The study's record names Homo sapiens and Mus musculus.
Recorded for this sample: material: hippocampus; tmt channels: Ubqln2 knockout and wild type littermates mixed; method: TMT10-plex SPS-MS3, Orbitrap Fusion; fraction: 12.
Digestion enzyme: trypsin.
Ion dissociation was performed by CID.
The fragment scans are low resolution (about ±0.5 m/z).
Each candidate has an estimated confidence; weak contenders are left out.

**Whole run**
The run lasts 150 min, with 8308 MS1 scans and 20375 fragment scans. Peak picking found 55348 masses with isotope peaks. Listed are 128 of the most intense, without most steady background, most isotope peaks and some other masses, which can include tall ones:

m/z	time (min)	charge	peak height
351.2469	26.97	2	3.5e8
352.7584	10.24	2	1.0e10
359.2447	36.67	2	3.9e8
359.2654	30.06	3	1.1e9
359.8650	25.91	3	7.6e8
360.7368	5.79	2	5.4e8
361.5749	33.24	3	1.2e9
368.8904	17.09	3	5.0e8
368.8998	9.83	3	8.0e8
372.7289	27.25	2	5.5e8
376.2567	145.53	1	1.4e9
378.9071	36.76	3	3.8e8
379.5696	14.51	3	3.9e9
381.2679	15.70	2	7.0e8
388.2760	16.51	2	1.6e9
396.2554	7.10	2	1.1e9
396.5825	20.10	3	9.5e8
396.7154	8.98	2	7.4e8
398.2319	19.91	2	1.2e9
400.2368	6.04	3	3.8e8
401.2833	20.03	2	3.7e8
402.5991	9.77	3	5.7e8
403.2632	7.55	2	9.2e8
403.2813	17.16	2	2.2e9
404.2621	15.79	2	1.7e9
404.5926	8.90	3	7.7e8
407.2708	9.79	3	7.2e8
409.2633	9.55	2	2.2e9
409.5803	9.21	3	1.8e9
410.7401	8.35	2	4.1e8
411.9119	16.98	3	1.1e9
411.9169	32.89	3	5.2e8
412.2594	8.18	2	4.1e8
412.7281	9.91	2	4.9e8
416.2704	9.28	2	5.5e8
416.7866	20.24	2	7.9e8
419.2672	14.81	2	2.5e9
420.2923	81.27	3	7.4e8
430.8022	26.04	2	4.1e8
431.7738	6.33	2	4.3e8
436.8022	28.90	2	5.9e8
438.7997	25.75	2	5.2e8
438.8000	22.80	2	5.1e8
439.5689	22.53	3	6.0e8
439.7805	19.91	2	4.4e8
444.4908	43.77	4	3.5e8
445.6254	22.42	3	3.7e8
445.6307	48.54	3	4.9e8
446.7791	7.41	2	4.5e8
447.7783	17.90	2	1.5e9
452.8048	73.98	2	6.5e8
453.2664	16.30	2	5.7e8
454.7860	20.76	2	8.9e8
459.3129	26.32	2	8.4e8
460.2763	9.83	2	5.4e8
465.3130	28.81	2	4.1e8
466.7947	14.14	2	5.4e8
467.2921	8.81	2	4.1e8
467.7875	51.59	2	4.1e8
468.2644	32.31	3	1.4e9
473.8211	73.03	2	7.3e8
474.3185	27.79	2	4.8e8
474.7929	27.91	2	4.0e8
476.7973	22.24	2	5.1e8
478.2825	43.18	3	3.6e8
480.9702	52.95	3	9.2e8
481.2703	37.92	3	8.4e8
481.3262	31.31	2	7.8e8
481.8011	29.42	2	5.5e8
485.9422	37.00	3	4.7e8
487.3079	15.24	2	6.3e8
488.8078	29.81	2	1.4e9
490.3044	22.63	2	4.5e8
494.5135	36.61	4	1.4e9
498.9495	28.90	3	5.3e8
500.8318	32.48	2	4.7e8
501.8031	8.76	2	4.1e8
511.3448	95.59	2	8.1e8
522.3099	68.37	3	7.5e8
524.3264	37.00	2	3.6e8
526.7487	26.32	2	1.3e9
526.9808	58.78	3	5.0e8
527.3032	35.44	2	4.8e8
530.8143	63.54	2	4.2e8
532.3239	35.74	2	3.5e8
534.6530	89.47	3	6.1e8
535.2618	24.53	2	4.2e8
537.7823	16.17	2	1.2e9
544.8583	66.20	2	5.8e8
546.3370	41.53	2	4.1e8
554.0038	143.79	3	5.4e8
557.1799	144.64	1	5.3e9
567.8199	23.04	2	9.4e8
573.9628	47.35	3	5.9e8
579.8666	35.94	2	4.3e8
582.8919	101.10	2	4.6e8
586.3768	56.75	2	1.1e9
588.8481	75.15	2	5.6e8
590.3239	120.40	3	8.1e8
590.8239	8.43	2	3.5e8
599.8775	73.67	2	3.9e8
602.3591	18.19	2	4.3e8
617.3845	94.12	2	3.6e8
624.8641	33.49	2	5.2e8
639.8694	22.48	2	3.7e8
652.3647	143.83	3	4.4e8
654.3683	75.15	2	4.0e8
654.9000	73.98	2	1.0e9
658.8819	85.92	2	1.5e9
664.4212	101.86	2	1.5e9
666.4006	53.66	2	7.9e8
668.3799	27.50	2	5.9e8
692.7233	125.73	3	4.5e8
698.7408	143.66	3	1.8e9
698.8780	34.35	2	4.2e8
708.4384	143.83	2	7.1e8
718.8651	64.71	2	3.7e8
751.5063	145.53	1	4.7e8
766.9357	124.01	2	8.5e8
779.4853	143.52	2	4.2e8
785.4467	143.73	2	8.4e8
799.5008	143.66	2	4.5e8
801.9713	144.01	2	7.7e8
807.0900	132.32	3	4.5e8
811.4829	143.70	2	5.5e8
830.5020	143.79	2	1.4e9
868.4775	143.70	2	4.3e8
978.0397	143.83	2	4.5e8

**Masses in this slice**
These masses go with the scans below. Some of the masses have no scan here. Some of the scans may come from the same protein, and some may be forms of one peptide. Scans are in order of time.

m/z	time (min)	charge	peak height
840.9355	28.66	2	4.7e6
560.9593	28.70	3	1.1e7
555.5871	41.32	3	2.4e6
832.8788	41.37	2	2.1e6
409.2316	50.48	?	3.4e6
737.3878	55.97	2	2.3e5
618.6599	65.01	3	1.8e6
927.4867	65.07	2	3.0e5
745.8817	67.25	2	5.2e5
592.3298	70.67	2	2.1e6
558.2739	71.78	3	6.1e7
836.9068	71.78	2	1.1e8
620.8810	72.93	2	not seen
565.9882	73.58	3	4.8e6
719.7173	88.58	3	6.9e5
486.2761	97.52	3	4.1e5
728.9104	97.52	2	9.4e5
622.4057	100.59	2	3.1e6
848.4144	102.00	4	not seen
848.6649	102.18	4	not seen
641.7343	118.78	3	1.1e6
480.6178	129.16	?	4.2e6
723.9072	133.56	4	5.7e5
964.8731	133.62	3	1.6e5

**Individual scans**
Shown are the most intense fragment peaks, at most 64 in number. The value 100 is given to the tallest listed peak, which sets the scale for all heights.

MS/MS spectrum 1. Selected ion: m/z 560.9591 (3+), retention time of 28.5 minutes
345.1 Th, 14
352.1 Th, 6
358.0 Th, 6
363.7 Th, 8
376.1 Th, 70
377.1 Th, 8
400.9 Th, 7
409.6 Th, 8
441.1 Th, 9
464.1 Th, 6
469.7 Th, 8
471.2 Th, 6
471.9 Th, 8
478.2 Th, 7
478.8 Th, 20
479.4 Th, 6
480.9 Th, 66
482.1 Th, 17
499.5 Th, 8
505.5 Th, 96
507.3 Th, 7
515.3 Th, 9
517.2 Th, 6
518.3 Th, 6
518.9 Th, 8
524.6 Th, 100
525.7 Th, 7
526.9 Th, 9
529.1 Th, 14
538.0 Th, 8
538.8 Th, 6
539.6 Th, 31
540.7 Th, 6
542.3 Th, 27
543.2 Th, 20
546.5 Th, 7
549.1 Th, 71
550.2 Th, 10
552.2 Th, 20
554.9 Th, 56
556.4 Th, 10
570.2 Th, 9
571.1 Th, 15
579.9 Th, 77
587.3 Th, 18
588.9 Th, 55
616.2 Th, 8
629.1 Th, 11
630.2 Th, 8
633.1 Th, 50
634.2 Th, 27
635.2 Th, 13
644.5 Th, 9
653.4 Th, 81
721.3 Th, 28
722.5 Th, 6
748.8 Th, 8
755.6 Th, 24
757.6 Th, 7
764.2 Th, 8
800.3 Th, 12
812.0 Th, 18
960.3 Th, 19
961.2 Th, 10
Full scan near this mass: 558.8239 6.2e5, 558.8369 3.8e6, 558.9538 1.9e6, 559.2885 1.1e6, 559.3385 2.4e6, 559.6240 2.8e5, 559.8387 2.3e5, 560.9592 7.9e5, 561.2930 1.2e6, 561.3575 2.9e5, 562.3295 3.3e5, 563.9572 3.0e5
Fragment assignments:
ion	m/z
y1	376.1
y1 13C	377.1
b6²⁺	400.9
y5²⁺	441.1
b2	471.2
b7²⁺	480.9
b8-H2O²⁺	515.3
b8²⁺	524.6
y7²⁺	526.9
b3	542.3
p-H2O³⁺	554.9
y8²⁺	570.2
b9-H2O²⁺	579.9
b9²⁺	588.9
y3-H2O	616.2
b10²⁺	653.4
y4	721.3
y4 13C	722.5
b6	800.3
b7	960.3
b7 13C	961.2
Peptide candidates:
#1 [TMT6plex]-QLASGNC[Carbamidomethyl]SEEK[TMT6plex] | almost certain, 99%
Source protein: RING finger protein 214 (Rnf214, Q8BFU3)

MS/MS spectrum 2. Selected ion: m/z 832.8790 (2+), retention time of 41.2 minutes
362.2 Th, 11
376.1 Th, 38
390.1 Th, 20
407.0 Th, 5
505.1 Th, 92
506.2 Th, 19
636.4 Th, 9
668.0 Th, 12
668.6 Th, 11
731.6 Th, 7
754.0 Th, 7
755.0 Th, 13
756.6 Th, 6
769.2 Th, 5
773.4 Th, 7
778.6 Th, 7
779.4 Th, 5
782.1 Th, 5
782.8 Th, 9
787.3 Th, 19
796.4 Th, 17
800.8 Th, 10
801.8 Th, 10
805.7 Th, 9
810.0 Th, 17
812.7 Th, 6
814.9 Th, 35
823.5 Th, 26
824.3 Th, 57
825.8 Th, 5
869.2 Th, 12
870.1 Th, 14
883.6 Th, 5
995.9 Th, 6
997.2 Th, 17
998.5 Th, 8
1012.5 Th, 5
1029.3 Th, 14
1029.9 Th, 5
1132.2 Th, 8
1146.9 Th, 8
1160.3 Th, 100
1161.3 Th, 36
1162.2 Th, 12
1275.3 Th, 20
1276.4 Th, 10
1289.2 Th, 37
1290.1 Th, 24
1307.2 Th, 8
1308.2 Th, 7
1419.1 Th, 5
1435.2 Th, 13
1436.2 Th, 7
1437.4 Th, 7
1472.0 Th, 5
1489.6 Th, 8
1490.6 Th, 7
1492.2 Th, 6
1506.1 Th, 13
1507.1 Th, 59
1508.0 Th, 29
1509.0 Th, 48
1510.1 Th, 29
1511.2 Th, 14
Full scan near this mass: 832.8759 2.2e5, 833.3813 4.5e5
Fragment assignments:
ion	m/z
a1	362.2
y1	376.1
b1	390.1
b2 or y2	505.1
y3	668.0
p-H2O²⁺	823.5
y5	869.2
b6	997.2
y6-NH3	1012.5
y6	1029.3
a7	1132.2
y7 or b7	1160.3
y8	1275.3
y8 13C	1276.4
b8	1289.2
b8 13C	1290.1
Peptide candidates:
#1 [TMT6plex]-C[Carbamidomethyl]DMC[Carbamidomethyl]SNYEK[TMT6plex] | almost certain, 99%
Source protein: Rab GTPase-binding effector protein 1 (Rabep1, O35551)

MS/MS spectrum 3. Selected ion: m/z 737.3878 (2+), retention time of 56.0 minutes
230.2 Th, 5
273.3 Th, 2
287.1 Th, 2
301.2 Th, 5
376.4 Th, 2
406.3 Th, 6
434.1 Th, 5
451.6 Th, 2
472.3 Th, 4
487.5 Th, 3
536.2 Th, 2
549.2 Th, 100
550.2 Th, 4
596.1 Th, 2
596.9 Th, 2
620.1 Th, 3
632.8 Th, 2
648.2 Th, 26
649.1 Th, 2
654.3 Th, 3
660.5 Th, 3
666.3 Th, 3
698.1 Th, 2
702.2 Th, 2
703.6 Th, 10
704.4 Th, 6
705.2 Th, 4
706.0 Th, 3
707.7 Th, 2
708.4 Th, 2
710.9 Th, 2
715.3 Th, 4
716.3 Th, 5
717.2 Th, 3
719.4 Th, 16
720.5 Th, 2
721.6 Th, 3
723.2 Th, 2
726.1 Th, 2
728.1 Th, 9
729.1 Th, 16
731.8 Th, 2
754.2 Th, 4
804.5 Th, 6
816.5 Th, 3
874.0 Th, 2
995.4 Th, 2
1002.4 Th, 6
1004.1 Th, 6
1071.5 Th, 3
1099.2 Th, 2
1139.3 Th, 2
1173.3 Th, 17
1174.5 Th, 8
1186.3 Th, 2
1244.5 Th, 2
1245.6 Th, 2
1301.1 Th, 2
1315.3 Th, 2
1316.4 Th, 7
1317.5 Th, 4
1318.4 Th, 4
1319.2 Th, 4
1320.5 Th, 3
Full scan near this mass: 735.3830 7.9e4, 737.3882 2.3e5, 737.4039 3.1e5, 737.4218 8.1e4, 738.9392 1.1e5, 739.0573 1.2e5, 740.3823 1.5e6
Fragment assignments:
ion	m/z
b1	301.2
y4	472.3
b5	702.2
y7	715.3
p-H2O²⁺	728.1
p-NH3²⁺	729.1
b7	816.5
b9	1002.4
Peptide candidates:
#1 [TMT6plex]-APSGC[Carbamidomethyl]GGGELALR | almost certain, 98%
Source protein: DNA-binding protein inhibitor ID-4 (Id4, P41139)

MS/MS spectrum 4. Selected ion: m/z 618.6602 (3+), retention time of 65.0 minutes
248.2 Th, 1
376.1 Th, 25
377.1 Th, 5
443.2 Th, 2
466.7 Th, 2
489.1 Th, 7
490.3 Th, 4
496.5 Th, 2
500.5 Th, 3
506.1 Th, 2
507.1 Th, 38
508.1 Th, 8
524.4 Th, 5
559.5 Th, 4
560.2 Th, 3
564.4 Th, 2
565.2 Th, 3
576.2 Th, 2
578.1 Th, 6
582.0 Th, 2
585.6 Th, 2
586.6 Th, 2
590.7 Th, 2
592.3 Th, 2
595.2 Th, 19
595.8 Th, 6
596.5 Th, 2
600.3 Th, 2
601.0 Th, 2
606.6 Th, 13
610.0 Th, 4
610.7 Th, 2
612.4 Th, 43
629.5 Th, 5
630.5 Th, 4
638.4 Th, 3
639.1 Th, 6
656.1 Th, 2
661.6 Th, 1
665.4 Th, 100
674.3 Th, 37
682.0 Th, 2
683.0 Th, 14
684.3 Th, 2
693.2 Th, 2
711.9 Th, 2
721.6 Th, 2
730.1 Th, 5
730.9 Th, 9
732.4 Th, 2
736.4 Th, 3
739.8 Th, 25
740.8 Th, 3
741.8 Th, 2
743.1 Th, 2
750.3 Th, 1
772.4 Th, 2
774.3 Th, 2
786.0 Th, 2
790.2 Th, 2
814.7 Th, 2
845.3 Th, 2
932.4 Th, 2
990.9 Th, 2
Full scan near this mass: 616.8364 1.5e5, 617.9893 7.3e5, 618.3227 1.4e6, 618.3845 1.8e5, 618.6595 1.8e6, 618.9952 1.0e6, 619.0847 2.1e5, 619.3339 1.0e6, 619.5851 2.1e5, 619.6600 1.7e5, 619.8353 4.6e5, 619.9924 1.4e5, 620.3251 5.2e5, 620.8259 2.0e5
Fragment assignments:
ion	m/z
y1	376.1
y1 13C	377.1
b7²⁺	466.7
y2-H2O	489.1
y2	507.1
y2 13C	508.1
y3	578.1
b10²⁺	595.2
p-H2O³⁺	612.4
y4 or b12-H2O²⁺	665.4
b12²⁺	674.3
b13-H2O²⁺	730.9
y5	736.4
b13²⁺	739.8
b5	774.3
Peptide candidates:
#1 [TMT6plex]-TENSLASGEASAMK[TMT6plex] | almost certain, 99%
Source protein: Spliceosome associated factor 3, U4/U6 recycling protein (Sart3, Q9JLI8)

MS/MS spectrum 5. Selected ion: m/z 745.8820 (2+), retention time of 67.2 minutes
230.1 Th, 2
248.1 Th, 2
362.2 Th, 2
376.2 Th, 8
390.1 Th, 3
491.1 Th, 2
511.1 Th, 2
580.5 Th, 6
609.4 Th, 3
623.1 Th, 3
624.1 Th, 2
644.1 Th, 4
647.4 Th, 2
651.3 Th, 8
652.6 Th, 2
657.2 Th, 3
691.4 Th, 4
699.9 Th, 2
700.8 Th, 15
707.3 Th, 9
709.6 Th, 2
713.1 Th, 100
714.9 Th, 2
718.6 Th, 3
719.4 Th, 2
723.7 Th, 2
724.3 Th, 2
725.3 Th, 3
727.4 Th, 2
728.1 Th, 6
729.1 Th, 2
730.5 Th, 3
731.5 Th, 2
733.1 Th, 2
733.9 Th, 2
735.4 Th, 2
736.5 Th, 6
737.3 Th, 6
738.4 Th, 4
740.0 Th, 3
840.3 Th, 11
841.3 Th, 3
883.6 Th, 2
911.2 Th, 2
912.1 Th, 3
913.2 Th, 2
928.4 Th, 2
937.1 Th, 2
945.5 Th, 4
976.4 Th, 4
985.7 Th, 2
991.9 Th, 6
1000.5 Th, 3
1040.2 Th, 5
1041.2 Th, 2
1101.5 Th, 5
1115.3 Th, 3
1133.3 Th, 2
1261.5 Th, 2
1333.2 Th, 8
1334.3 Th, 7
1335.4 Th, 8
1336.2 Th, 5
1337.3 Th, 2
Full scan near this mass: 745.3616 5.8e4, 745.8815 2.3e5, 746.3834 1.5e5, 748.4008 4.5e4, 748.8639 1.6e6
Fragment assignments:
ion	m/z
a1	362.2
y1	376.2
b1	390.1
b2	491.1
a3	623.1
b3	651.3
y5	840.3
y5 13C	841.3
y6	1000.5
y7	1101.5
b7	1115.3
Peptide candidates:
#1 [TMT6plex]-C[Carbamidomethyl]TC[Carbamidomethyl]PYGFK[TMT6plex] | highly likely, 95%
Source protein: Slit homolog 2 protein (Slit2, Q9R1B9)

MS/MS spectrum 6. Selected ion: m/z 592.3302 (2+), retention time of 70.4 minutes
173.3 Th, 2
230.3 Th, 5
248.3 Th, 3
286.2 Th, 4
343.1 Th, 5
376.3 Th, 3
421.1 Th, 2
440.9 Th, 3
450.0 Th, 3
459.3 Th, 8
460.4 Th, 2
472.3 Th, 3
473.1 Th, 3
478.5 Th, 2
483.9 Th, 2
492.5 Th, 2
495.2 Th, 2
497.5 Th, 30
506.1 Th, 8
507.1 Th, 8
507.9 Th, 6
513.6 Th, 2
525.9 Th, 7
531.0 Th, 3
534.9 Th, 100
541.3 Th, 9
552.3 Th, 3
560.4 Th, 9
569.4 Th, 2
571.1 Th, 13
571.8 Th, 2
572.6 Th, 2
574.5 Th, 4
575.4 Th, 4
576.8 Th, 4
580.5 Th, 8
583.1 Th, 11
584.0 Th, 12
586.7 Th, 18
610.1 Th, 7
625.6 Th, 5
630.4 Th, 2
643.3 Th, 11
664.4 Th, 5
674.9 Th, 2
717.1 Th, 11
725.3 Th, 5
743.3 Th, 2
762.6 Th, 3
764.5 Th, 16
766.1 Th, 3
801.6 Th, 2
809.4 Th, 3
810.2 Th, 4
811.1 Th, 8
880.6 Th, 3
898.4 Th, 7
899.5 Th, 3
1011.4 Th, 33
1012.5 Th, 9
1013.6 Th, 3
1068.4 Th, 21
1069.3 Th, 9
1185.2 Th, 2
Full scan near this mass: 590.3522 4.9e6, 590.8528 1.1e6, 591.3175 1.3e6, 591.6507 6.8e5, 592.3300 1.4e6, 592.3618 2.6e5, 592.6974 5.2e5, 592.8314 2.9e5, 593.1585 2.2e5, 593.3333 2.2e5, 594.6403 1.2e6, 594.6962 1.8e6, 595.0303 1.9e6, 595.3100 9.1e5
Fragment assignments:
ion	m/z
y3	286.2
b3	459.3
b3 13C	460.4
y6	541.3
p-H2O²⁺	583.1
b5	643.3
y8	725.3
b8	898.4
b8 13C	899.5
b9	1011.4
b9 13C	1012.5
b10	1068.4
b10 13C	1069.3
Peptide candidates:
#1 [TMT6plex]-TGAPSPASLGP | almost certain, 99%
Source protein: Microtubule-associated serine/threonine-protein kinase 1 (Mast1, Q9R1L5)

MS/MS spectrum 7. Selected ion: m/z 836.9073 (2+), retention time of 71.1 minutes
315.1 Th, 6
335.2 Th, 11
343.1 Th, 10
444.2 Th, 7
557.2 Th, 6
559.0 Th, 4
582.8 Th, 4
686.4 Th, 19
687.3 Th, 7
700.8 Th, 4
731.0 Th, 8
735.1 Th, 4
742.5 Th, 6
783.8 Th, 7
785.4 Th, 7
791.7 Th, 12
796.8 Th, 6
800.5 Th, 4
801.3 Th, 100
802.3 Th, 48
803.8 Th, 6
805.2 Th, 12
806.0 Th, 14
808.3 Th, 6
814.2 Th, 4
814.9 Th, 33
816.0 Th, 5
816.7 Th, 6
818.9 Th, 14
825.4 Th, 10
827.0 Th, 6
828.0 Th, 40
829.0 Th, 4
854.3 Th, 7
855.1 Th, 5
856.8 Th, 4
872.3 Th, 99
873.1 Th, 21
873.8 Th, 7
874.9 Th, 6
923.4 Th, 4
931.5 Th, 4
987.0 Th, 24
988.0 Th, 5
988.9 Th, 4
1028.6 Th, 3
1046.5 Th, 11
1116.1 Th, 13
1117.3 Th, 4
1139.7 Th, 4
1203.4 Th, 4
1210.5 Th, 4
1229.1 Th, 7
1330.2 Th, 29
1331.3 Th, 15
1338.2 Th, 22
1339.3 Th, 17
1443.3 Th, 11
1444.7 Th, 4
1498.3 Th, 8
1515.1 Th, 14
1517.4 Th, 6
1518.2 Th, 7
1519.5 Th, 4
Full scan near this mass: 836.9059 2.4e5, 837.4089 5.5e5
Fragment assignments:
ion	m/z
a1	315.1
y2	335.2
b1	343.1
b2	444.2
b3	557.2
b4	686.4
b4 13C	687.3
b5	801.3
b5 13C	802.3
p-H2O²⁺	828.0
y7	872.3
y7 13C	873.1
y8	987.0
y8 13C	988.0
b8	1046.5
y9	1116.1
y9 13C	1117.3
y11	1330.2
y11 13C	1331.3
b10	1338.2
b10 13C	1339.3
b11	1498.3
Peptide candidates:
#1 [TMT6plex]-LTLEDSGTYEC[Carbamidomethyl]R | almost certain, 99%
Source protein: Neuroplastin (Nptn, P97300)

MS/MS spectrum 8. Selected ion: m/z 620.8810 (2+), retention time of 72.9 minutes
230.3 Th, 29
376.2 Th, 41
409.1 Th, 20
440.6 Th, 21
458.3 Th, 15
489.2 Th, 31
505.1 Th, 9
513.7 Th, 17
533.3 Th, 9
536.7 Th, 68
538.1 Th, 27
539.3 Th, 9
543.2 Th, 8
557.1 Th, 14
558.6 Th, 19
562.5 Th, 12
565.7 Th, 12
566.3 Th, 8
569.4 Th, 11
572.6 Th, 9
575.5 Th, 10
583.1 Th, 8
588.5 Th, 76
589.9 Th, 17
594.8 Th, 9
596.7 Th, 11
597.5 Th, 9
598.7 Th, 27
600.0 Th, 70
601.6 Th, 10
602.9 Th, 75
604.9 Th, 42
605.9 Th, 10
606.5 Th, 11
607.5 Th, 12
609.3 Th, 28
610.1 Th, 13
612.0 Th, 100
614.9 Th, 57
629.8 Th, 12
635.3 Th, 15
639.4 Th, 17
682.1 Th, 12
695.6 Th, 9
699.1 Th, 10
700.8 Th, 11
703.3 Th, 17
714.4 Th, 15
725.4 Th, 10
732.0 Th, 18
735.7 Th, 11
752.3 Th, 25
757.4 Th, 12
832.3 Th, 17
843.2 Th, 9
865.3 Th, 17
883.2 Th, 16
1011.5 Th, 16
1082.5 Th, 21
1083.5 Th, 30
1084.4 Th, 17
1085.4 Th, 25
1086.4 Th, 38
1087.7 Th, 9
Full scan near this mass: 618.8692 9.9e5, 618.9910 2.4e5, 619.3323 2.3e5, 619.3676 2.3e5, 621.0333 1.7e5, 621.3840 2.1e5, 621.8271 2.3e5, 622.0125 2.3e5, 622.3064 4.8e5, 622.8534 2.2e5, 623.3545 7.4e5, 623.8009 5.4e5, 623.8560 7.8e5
Fragment assignments:
ion	m/z
y1	376.2
p-H2O²⁺	612.0
Peptide candidates:
#1 [TMT6plex]-AGDRVHK[TMT6plex] | highly likely, 85%
#2 another sequence or form | less likely, 15%
Source protein: Ubiquitin carboxyl-terminal hydrolase 5 (Usp5, P56399)

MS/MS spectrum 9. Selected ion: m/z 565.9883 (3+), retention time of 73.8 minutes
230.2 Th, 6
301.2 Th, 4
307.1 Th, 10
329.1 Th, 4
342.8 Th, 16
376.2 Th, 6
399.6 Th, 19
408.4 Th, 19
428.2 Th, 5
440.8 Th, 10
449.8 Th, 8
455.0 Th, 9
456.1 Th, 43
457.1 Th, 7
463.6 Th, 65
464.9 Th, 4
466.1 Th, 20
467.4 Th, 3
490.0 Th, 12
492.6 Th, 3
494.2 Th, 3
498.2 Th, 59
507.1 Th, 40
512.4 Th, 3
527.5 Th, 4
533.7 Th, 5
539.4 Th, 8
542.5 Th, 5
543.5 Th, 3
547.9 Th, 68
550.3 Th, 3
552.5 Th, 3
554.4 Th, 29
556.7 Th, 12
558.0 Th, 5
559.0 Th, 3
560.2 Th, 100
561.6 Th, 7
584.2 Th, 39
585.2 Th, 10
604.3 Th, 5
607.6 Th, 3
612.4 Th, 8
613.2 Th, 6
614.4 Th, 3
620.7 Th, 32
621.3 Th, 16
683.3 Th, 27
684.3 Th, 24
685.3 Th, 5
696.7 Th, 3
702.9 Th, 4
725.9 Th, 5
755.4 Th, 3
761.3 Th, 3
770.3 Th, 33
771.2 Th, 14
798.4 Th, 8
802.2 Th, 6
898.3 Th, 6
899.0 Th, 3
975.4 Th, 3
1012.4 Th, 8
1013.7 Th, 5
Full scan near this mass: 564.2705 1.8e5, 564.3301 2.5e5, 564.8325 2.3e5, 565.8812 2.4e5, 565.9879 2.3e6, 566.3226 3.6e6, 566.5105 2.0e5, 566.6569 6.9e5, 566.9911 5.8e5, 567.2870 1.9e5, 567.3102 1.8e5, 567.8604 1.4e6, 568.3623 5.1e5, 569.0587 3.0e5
Fragment assignments:
ion	m/z
a1	301.2
b3²⁺	307.1
b1	329.1
b4²⁺	342.8
b5²⁺	399.6
y8-H2O²⁺	440.8
y8²⁺	449.8
y4	456.1
y4 13C	457.1
b6²⁺	463.6
b2	466.1
b7²⁺ or y9²⁺	507.1
b8-H2O²⁺	547.9
b8²⁺	556.7
p-H2O³⁺	560.2
y5	584.2
b9²⁺	620.7
y6	683.3
b11²⁺	725.9
b12²⁺	761.3
y7	770.3
y7 13C	771.2
b5	798.4
y9	1012.4
Peptide candidates:
#1 [TMT6plex]-VHFANQSVQPLAR | almost certain, 99%
Source protein: Cilia- and flagella-associated protein 36 (Cfap36, Q8C6E0)

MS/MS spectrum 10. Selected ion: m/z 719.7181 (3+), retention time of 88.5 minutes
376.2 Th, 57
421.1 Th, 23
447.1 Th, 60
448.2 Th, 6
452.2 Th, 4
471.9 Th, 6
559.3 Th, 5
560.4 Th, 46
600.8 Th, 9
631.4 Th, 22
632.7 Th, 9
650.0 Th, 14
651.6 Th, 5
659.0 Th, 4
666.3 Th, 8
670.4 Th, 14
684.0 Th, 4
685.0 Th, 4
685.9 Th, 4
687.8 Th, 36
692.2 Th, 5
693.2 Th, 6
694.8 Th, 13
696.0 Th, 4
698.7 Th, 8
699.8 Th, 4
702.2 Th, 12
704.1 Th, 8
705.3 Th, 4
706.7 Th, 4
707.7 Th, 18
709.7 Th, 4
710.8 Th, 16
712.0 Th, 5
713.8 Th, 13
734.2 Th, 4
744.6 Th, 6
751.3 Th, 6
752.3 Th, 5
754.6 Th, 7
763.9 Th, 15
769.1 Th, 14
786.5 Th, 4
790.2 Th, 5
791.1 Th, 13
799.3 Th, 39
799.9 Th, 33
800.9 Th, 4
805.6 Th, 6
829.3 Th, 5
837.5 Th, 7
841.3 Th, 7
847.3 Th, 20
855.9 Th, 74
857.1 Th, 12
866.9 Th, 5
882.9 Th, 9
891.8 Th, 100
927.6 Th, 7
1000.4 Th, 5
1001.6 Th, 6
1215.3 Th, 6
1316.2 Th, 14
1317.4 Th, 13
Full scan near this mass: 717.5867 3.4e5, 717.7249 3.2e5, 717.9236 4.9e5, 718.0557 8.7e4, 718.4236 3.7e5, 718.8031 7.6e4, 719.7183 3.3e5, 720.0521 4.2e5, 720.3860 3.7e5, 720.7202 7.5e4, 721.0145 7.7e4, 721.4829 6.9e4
Fragment assignments:
ion	m/z
y1	376.2
y6²⁺	421.1
y2	447.1
y2 13C	448.2
y3	560.4
y4	631.4
b14-H2O²⁺	650.0
y12²⁺	694.8
b15²⁺	707.7
p-H2O³⁺	713.8
b16²⁺	763.9
b8	769.1
b17²⁺	799.3
y6	841.3
b18²⁺	855.9
b19²⁺	891.8
b13	1215.3
Peptide candidates:
#1 NGASPNEVSSNGTTPLAIAK[TMT6plex] | almost certain, 99%
Source protein: Ankyrin-1 (Ank1, Q02357)

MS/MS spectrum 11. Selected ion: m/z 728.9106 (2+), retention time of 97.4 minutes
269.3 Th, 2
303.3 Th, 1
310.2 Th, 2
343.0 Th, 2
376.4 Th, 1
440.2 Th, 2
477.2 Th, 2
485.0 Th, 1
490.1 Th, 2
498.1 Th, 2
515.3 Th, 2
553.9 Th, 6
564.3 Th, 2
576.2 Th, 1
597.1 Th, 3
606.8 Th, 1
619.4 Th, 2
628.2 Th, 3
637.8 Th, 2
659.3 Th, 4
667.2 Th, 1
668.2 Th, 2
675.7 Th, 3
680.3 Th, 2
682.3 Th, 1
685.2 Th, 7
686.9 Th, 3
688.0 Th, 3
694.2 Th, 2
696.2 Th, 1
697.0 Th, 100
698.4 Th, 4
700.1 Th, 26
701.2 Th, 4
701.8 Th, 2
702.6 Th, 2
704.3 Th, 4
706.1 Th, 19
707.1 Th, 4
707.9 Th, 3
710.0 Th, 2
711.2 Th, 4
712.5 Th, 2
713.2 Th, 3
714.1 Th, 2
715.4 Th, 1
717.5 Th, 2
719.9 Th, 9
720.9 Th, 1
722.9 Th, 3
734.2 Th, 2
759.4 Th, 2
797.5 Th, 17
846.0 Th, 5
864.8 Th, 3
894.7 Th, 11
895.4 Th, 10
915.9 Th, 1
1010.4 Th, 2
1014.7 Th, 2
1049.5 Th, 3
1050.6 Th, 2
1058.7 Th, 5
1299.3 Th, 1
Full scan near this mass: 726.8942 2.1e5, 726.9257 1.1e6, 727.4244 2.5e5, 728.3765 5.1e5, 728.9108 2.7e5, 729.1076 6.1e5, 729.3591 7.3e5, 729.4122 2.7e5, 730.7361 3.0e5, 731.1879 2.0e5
Fragment assignments:
ion	m/z
y2	477.2
b3	619.4
p-H2O²⁺	719.9
Peptide candidates:
#1 [TMT6plex]-LFEDM[Oxidation]VTK[TMT6plex] | highly likely, 90%
Source protein: F-box only protein 41 (Fbxo41, Q6NS60)

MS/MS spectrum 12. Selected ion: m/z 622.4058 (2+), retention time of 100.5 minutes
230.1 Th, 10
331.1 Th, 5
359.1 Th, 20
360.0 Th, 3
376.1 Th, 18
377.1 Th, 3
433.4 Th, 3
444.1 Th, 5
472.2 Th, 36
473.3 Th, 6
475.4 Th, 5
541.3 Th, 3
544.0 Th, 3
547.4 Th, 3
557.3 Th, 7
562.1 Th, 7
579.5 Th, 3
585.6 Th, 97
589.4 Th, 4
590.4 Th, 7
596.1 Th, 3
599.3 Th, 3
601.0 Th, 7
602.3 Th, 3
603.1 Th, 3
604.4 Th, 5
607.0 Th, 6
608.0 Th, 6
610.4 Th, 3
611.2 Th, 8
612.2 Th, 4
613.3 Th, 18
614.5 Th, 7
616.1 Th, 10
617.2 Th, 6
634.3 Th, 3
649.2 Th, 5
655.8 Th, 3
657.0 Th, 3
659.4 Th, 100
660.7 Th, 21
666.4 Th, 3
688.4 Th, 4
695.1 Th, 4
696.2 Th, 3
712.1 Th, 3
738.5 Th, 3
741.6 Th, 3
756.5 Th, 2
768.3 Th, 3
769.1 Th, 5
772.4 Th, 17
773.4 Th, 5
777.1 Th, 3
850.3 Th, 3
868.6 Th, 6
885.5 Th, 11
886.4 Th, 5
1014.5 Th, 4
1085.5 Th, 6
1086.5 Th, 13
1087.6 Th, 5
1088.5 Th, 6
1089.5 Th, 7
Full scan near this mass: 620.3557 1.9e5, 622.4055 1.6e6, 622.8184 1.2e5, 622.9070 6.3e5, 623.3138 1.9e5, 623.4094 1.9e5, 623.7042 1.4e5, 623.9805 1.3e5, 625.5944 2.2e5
Fragment assignments:
ion	m/z
a1	331.1
b1	359.1
b1 13C	360.0
y1	376.1
y1 13C	377.1
a2	444.1
b2	472.2
b2 13C	473.3
y2	475.4
a3	557.3
b3	585.6
p-H2O²⁺	613.3
y4	659.4
y5	772.4
y5 13C	773.4
y6	885.5
y6 13C	886.4
Peptide candidates:
#1 [TMT6plex]-ELLPSVK[TMT6plex] | about even, 50%
#2 [TMT6plex]-ELIPSVK[TMT6plex] | about even, 50%
The sequence fits with Ile and with Leu.
Source protein: Telomerase-binding protein EST1A (Smg6, P61406) (or a close relative)

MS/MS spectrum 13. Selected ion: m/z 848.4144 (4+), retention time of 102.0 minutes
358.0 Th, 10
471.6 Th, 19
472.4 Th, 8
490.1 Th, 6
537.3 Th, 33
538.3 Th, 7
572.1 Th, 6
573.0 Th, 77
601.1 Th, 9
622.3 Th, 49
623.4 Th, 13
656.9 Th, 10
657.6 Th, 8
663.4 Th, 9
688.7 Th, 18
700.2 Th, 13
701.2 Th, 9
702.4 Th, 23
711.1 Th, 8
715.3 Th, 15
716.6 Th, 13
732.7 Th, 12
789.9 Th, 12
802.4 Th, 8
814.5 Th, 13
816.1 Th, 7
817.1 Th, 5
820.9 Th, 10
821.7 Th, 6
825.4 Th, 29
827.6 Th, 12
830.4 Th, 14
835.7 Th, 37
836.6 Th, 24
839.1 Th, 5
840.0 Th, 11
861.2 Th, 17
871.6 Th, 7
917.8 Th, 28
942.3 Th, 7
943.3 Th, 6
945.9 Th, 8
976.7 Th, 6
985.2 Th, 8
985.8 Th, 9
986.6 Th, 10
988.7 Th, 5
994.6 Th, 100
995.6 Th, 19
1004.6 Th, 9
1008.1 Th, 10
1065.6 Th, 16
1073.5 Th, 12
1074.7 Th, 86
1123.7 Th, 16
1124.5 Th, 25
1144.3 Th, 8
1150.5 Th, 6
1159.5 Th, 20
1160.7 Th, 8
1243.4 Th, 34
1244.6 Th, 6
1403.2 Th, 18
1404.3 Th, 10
Fragment assignments:
ion	m/z
y2	490.1
b8²⁺	537.3
b9²⁺	573.0
b4	601.1
b10²⁺	622.3
y11²⁺	688.7
b5	700.2
y4	715.3
y13²⁺	789.9
y5	802.4
y14²⁺	825.4
b14²⁺	835.7
y15²⁺	861.2
b15²⁺	871.6
y16²⁺	917.8
b7	942.3
y17²⁺	945.9
y18²⁺	994.6
y7	1004.6
b18²⁺	1008.1
y19-H2O²⁺	1065.6
b8	1073.5
y19²⁺	1074.7
y20²⁺	1124.5
b9	1144.3
y21-H2O²⁺	1150.5
y21²⁺	1159.5
b10	1243.4
b10 13C	1244.6
Peptide candidates:
#1 [TMT6plex]-NADAVNQMAVC[Carbamidomethyl]PGIAADSPSSTSDSPQNK[TMT6plex] | almost certain, 99%
Source protein: Multiple PDZ domain protein (Mpdz, Q8VBX6)

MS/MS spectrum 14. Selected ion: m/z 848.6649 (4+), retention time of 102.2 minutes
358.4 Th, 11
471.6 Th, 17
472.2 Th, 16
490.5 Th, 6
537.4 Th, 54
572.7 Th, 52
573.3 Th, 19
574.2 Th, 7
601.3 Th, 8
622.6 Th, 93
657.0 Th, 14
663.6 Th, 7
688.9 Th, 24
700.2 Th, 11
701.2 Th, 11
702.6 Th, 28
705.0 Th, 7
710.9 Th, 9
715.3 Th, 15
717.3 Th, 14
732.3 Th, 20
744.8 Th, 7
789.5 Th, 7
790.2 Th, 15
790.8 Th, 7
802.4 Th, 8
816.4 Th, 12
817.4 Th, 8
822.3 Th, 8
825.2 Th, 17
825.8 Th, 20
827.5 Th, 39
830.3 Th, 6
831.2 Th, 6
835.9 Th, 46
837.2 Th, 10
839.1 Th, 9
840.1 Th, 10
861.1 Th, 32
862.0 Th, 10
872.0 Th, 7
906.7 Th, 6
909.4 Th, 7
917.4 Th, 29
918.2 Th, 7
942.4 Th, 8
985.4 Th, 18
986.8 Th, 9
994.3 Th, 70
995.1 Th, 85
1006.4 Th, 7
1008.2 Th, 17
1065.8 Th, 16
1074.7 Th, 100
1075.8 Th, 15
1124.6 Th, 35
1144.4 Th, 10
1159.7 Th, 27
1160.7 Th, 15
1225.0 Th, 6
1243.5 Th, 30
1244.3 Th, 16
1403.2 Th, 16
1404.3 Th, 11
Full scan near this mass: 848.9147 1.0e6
Fragment assignments:
ion	m/z
y4²⁺ or y1-H2O	358.4
y2	490.5
b8²⁺	537.4
b4	601.3
b10²⁺	622.6
y11²⁺	688.9
b5	700.2
b11²⁺	702.6
y4	715.3
y12²⁺	732.3
y13²⁺	790.2
y5	802.4
y14-H2O²⁺	816.4
y14²⁺	825.8
b14²⁺	835.9
y15²⁺	861.1
y6 or y16²⁺	917.4
b7	942.4
y18²⁺	994.3
b18²⁺	1008.2
y19²⁺	1074.7
b9	1144.4
y21²⁺	1159.7
y22²⁺	1225.0
b10	1243.5
b10 13C	1244.3
Peptide candidates:
#1 [TMT6plex]-NADAVNQMAVC[Carbamidomethyl]PGIAADSPSSTSDSPQNK[TMT6plex] at M+1 | almost certain, 99%
Source protein: Multiple PDZ domain protein (Mpdz, Q8VBX6)

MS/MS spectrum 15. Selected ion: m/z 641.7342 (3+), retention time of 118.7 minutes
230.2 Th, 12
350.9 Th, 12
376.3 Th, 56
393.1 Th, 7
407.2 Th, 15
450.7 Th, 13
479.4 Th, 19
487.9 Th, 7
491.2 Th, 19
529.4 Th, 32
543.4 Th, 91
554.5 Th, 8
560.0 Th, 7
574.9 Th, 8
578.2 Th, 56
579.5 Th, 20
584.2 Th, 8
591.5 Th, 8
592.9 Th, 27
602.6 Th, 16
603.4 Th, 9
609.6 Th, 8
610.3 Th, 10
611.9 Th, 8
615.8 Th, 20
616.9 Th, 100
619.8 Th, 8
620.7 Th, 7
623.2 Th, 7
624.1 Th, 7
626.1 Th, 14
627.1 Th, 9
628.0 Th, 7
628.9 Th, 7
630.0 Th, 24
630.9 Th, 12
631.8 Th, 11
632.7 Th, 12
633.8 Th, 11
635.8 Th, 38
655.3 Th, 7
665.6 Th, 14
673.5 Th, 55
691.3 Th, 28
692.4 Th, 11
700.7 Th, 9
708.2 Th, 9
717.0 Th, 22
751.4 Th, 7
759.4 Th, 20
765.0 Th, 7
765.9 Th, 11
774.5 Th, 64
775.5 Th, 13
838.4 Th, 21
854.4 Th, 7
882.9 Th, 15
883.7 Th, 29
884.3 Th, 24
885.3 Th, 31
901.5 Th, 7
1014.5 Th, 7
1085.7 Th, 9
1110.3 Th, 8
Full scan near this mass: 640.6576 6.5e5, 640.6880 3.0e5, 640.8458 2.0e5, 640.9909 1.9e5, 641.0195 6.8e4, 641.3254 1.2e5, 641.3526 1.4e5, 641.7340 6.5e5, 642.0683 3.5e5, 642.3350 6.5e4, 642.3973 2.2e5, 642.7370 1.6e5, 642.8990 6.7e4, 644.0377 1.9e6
Fragment assignments:
ion	m/z
b2²⁺	350.9
y1	376.3
b3²⁺	407.2
b4²⁺	450.7
b5²⁺	479.4
y2	491.2
b6²⁺	543.4
y3	578.2
y9-H2O²⁺	603.4
b7²⁺	616.9
p-H2O³⁺	635.8
b8²⁺	673.5
y4	691.3
y4 13C	692.4
b9²⁺	717.0
b10-NH3²⁺ or b10-H2O²⁺	765.9
b10²⁺	774.5
y5	838.4
b6	1085.7
Peptide candidates:
#1 [TMT6plex]-K[TMT6plex]IISGQFLSDK[TMT6plex] | almost certain, 99%
Source protein: 1-phosphatidylinositol 4,5-bisphosphate phosphodiesterase beta-1 (Plcb1, Q9Z1B3)

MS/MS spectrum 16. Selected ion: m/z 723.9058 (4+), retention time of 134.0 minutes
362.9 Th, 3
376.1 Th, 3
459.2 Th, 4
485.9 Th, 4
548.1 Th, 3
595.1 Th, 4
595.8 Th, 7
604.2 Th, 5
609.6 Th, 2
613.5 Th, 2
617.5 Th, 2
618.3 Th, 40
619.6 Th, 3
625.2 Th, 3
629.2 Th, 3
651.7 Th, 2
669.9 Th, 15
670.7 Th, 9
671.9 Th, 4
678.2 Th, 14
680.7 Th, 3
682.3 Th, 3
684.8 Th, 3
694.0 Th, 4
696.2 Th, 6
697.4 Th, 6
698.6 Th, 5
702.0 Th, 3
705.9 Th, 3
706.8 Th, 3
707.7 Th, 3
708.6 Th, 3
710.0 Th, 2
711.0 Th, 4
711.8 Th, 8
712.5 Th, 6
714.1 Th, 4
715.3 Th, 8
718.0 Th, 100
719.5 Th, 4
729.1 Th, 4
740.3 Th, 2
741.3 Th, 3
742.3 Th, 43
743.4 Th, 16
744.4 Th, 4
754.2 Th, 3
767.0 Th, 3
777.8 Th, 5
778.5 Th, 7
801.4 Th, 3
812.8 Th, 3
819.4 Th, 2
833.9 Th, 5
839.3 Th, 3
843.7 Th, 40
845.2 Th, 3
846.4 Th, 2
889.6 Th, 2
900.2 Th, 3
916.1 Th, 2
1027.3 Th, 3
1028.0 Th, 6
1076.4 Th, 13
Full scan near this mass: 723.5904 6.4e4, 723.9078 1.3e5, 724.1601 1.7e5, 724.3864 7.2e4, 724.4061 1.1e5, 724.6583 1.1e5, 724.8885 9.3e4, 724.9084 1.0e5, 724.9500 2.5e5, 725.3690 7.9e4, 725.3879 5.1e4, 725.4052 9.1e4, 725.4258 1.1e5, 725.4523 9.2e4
Fragment assignments:
ion	m/z
y3	376.1
b3	459.2
b12²⁺	669.9
y19-H2O³⁺	711.8
y19³⁺	718.0
b6	742.3
b6 13C	743.4
y14²⁺ or y8	843.7
y19²⁺	1076.4
Peptide candidates:
#1 [TMT6plex]-SAAPSVPPASLMVPGTK[TMT6plex]PEAGLNSR | highly likely, 90%
Source protein: Microtubule-associated serine/threonine-protein kinase 1 (Mast1, Q9R1L5)

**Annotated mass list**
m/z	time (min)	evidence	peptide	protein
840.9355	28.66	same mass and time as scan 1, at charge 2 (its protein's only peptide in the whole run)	[TMT6plex]-QLASGNC[Carbamidomethyl]SEEK[TMT6plex]	Rnf214 (rests on one peptide)
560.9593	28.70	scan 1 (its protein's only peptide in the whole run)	[TMT6plex]-QLASGNC[Carbamidomethyl]SEEK[TMT6plex]	Rnf214 (rests on one peptide)
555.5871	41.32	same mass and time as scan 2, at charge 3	[TMT6plex]-C[Carbamidomethyl]DMC[Carbamidomethyl]SNYEK[TMT6plex]	Rabep1
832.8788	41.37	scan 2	[TMT6plex]-C[Carbamidomethyl]DMC[Carbamidomethyl]SNYEK[TMT6plex]	Rabep1
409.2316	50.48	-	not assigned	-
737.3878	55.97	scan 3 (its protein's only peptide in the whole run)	[TMT6plex]-APSGC[Carbamidomethyl]GGGELALR	Id4 (rests on one peptide)
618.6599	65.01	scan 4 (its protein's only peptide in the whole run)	[TMT6plex]-TENSLASGEASAMK[TMT6plex]	Sart3 (rests on one peptide)
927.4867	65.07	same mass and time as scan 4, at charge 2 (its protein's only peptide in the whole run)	[TMT6plex]-TENSLASGEASAMK[TMT6plex]	Sart3 (rests on one peptide)
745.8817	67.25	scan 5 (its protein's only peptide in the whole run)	[TMT6plex]-C[Carbamidomethyl]TC[Carbamidomethyl]PYGFK[TMT6plex]	Slit2 (rests on one peptide)
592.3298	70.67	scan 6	[TMT6plex]-TGAPSPASLGP	Mast1
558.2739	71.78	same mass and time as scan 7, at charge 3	[TMT6plex]-LTLEDSGTYEC[Carbamidomethyl]R	Nptn
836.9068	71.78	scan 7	[TMT6plex]-LTLEDSGTYEC[Carbamidomethyl]R	Nptn
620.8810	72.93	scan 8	[TMT6plex]-AGDRVHK[TMT6plex]	Usp5
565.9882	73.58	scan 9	[TMT6plex]-VHFANQSVQPLAR	Cfap36
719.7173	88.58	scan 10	NGASPNEVSSNGTTPLAIAK[TMT6plex]	Ank1
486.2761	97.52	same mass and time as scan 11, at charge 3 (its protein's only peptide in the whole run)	[TMT6plex]-LFEDM[Oxidation]VTK[TMT6plex]	Fbxo41 (rests on one peptide)
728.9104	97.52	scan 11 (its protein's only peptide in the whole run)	[TMT6plex]-LFEDM[Oxidation]VTK[TMT6plex]	Fbxo41 (rests on one peptide)
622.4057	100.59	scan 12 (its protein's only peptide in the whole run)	[TMT6plex]-ELLPSVK[TMT6plex] (I or L uncertain)	Smg6 (or a close relative) (rests on one peptide)
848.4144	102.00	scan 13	[TMT6plex]-NADAVNQMAVC[Carbamidomethyl]PGIAADSPSSTSDSPQNK[TMT6plex]	Mpdz
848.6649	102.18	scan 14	[TMT6plex]-NADAVNQMAVC[Carbamidomethyl]PGIAADSPSSTSDSPQNK[TMT6plex] at M+1	Mpdz
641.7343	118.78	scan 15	[TMT6plex]-K[TMT6plex]IISGQFLSDK[TMT6plex]	Plcb1
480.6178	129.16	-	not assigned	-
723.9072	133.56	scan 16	[TMT6plex]-SAAPSVPPASLMVPGTK[TMT6plex]PEAGLNSR	Mast1
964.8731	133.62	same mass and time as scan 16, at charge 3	[TMT6plex]-SAAPSVPPASLMVPGTK[TMT6plex]PEAGLNSR	Mast1

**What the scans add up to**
- Scans 6 and 16: 2 peptides of Microtubule-associated serine/threonine-protein kinase 1 (Mast1, Q9R1L5). These scans cover residues 1522-1546 and 1560-1570 of its 1570 residues.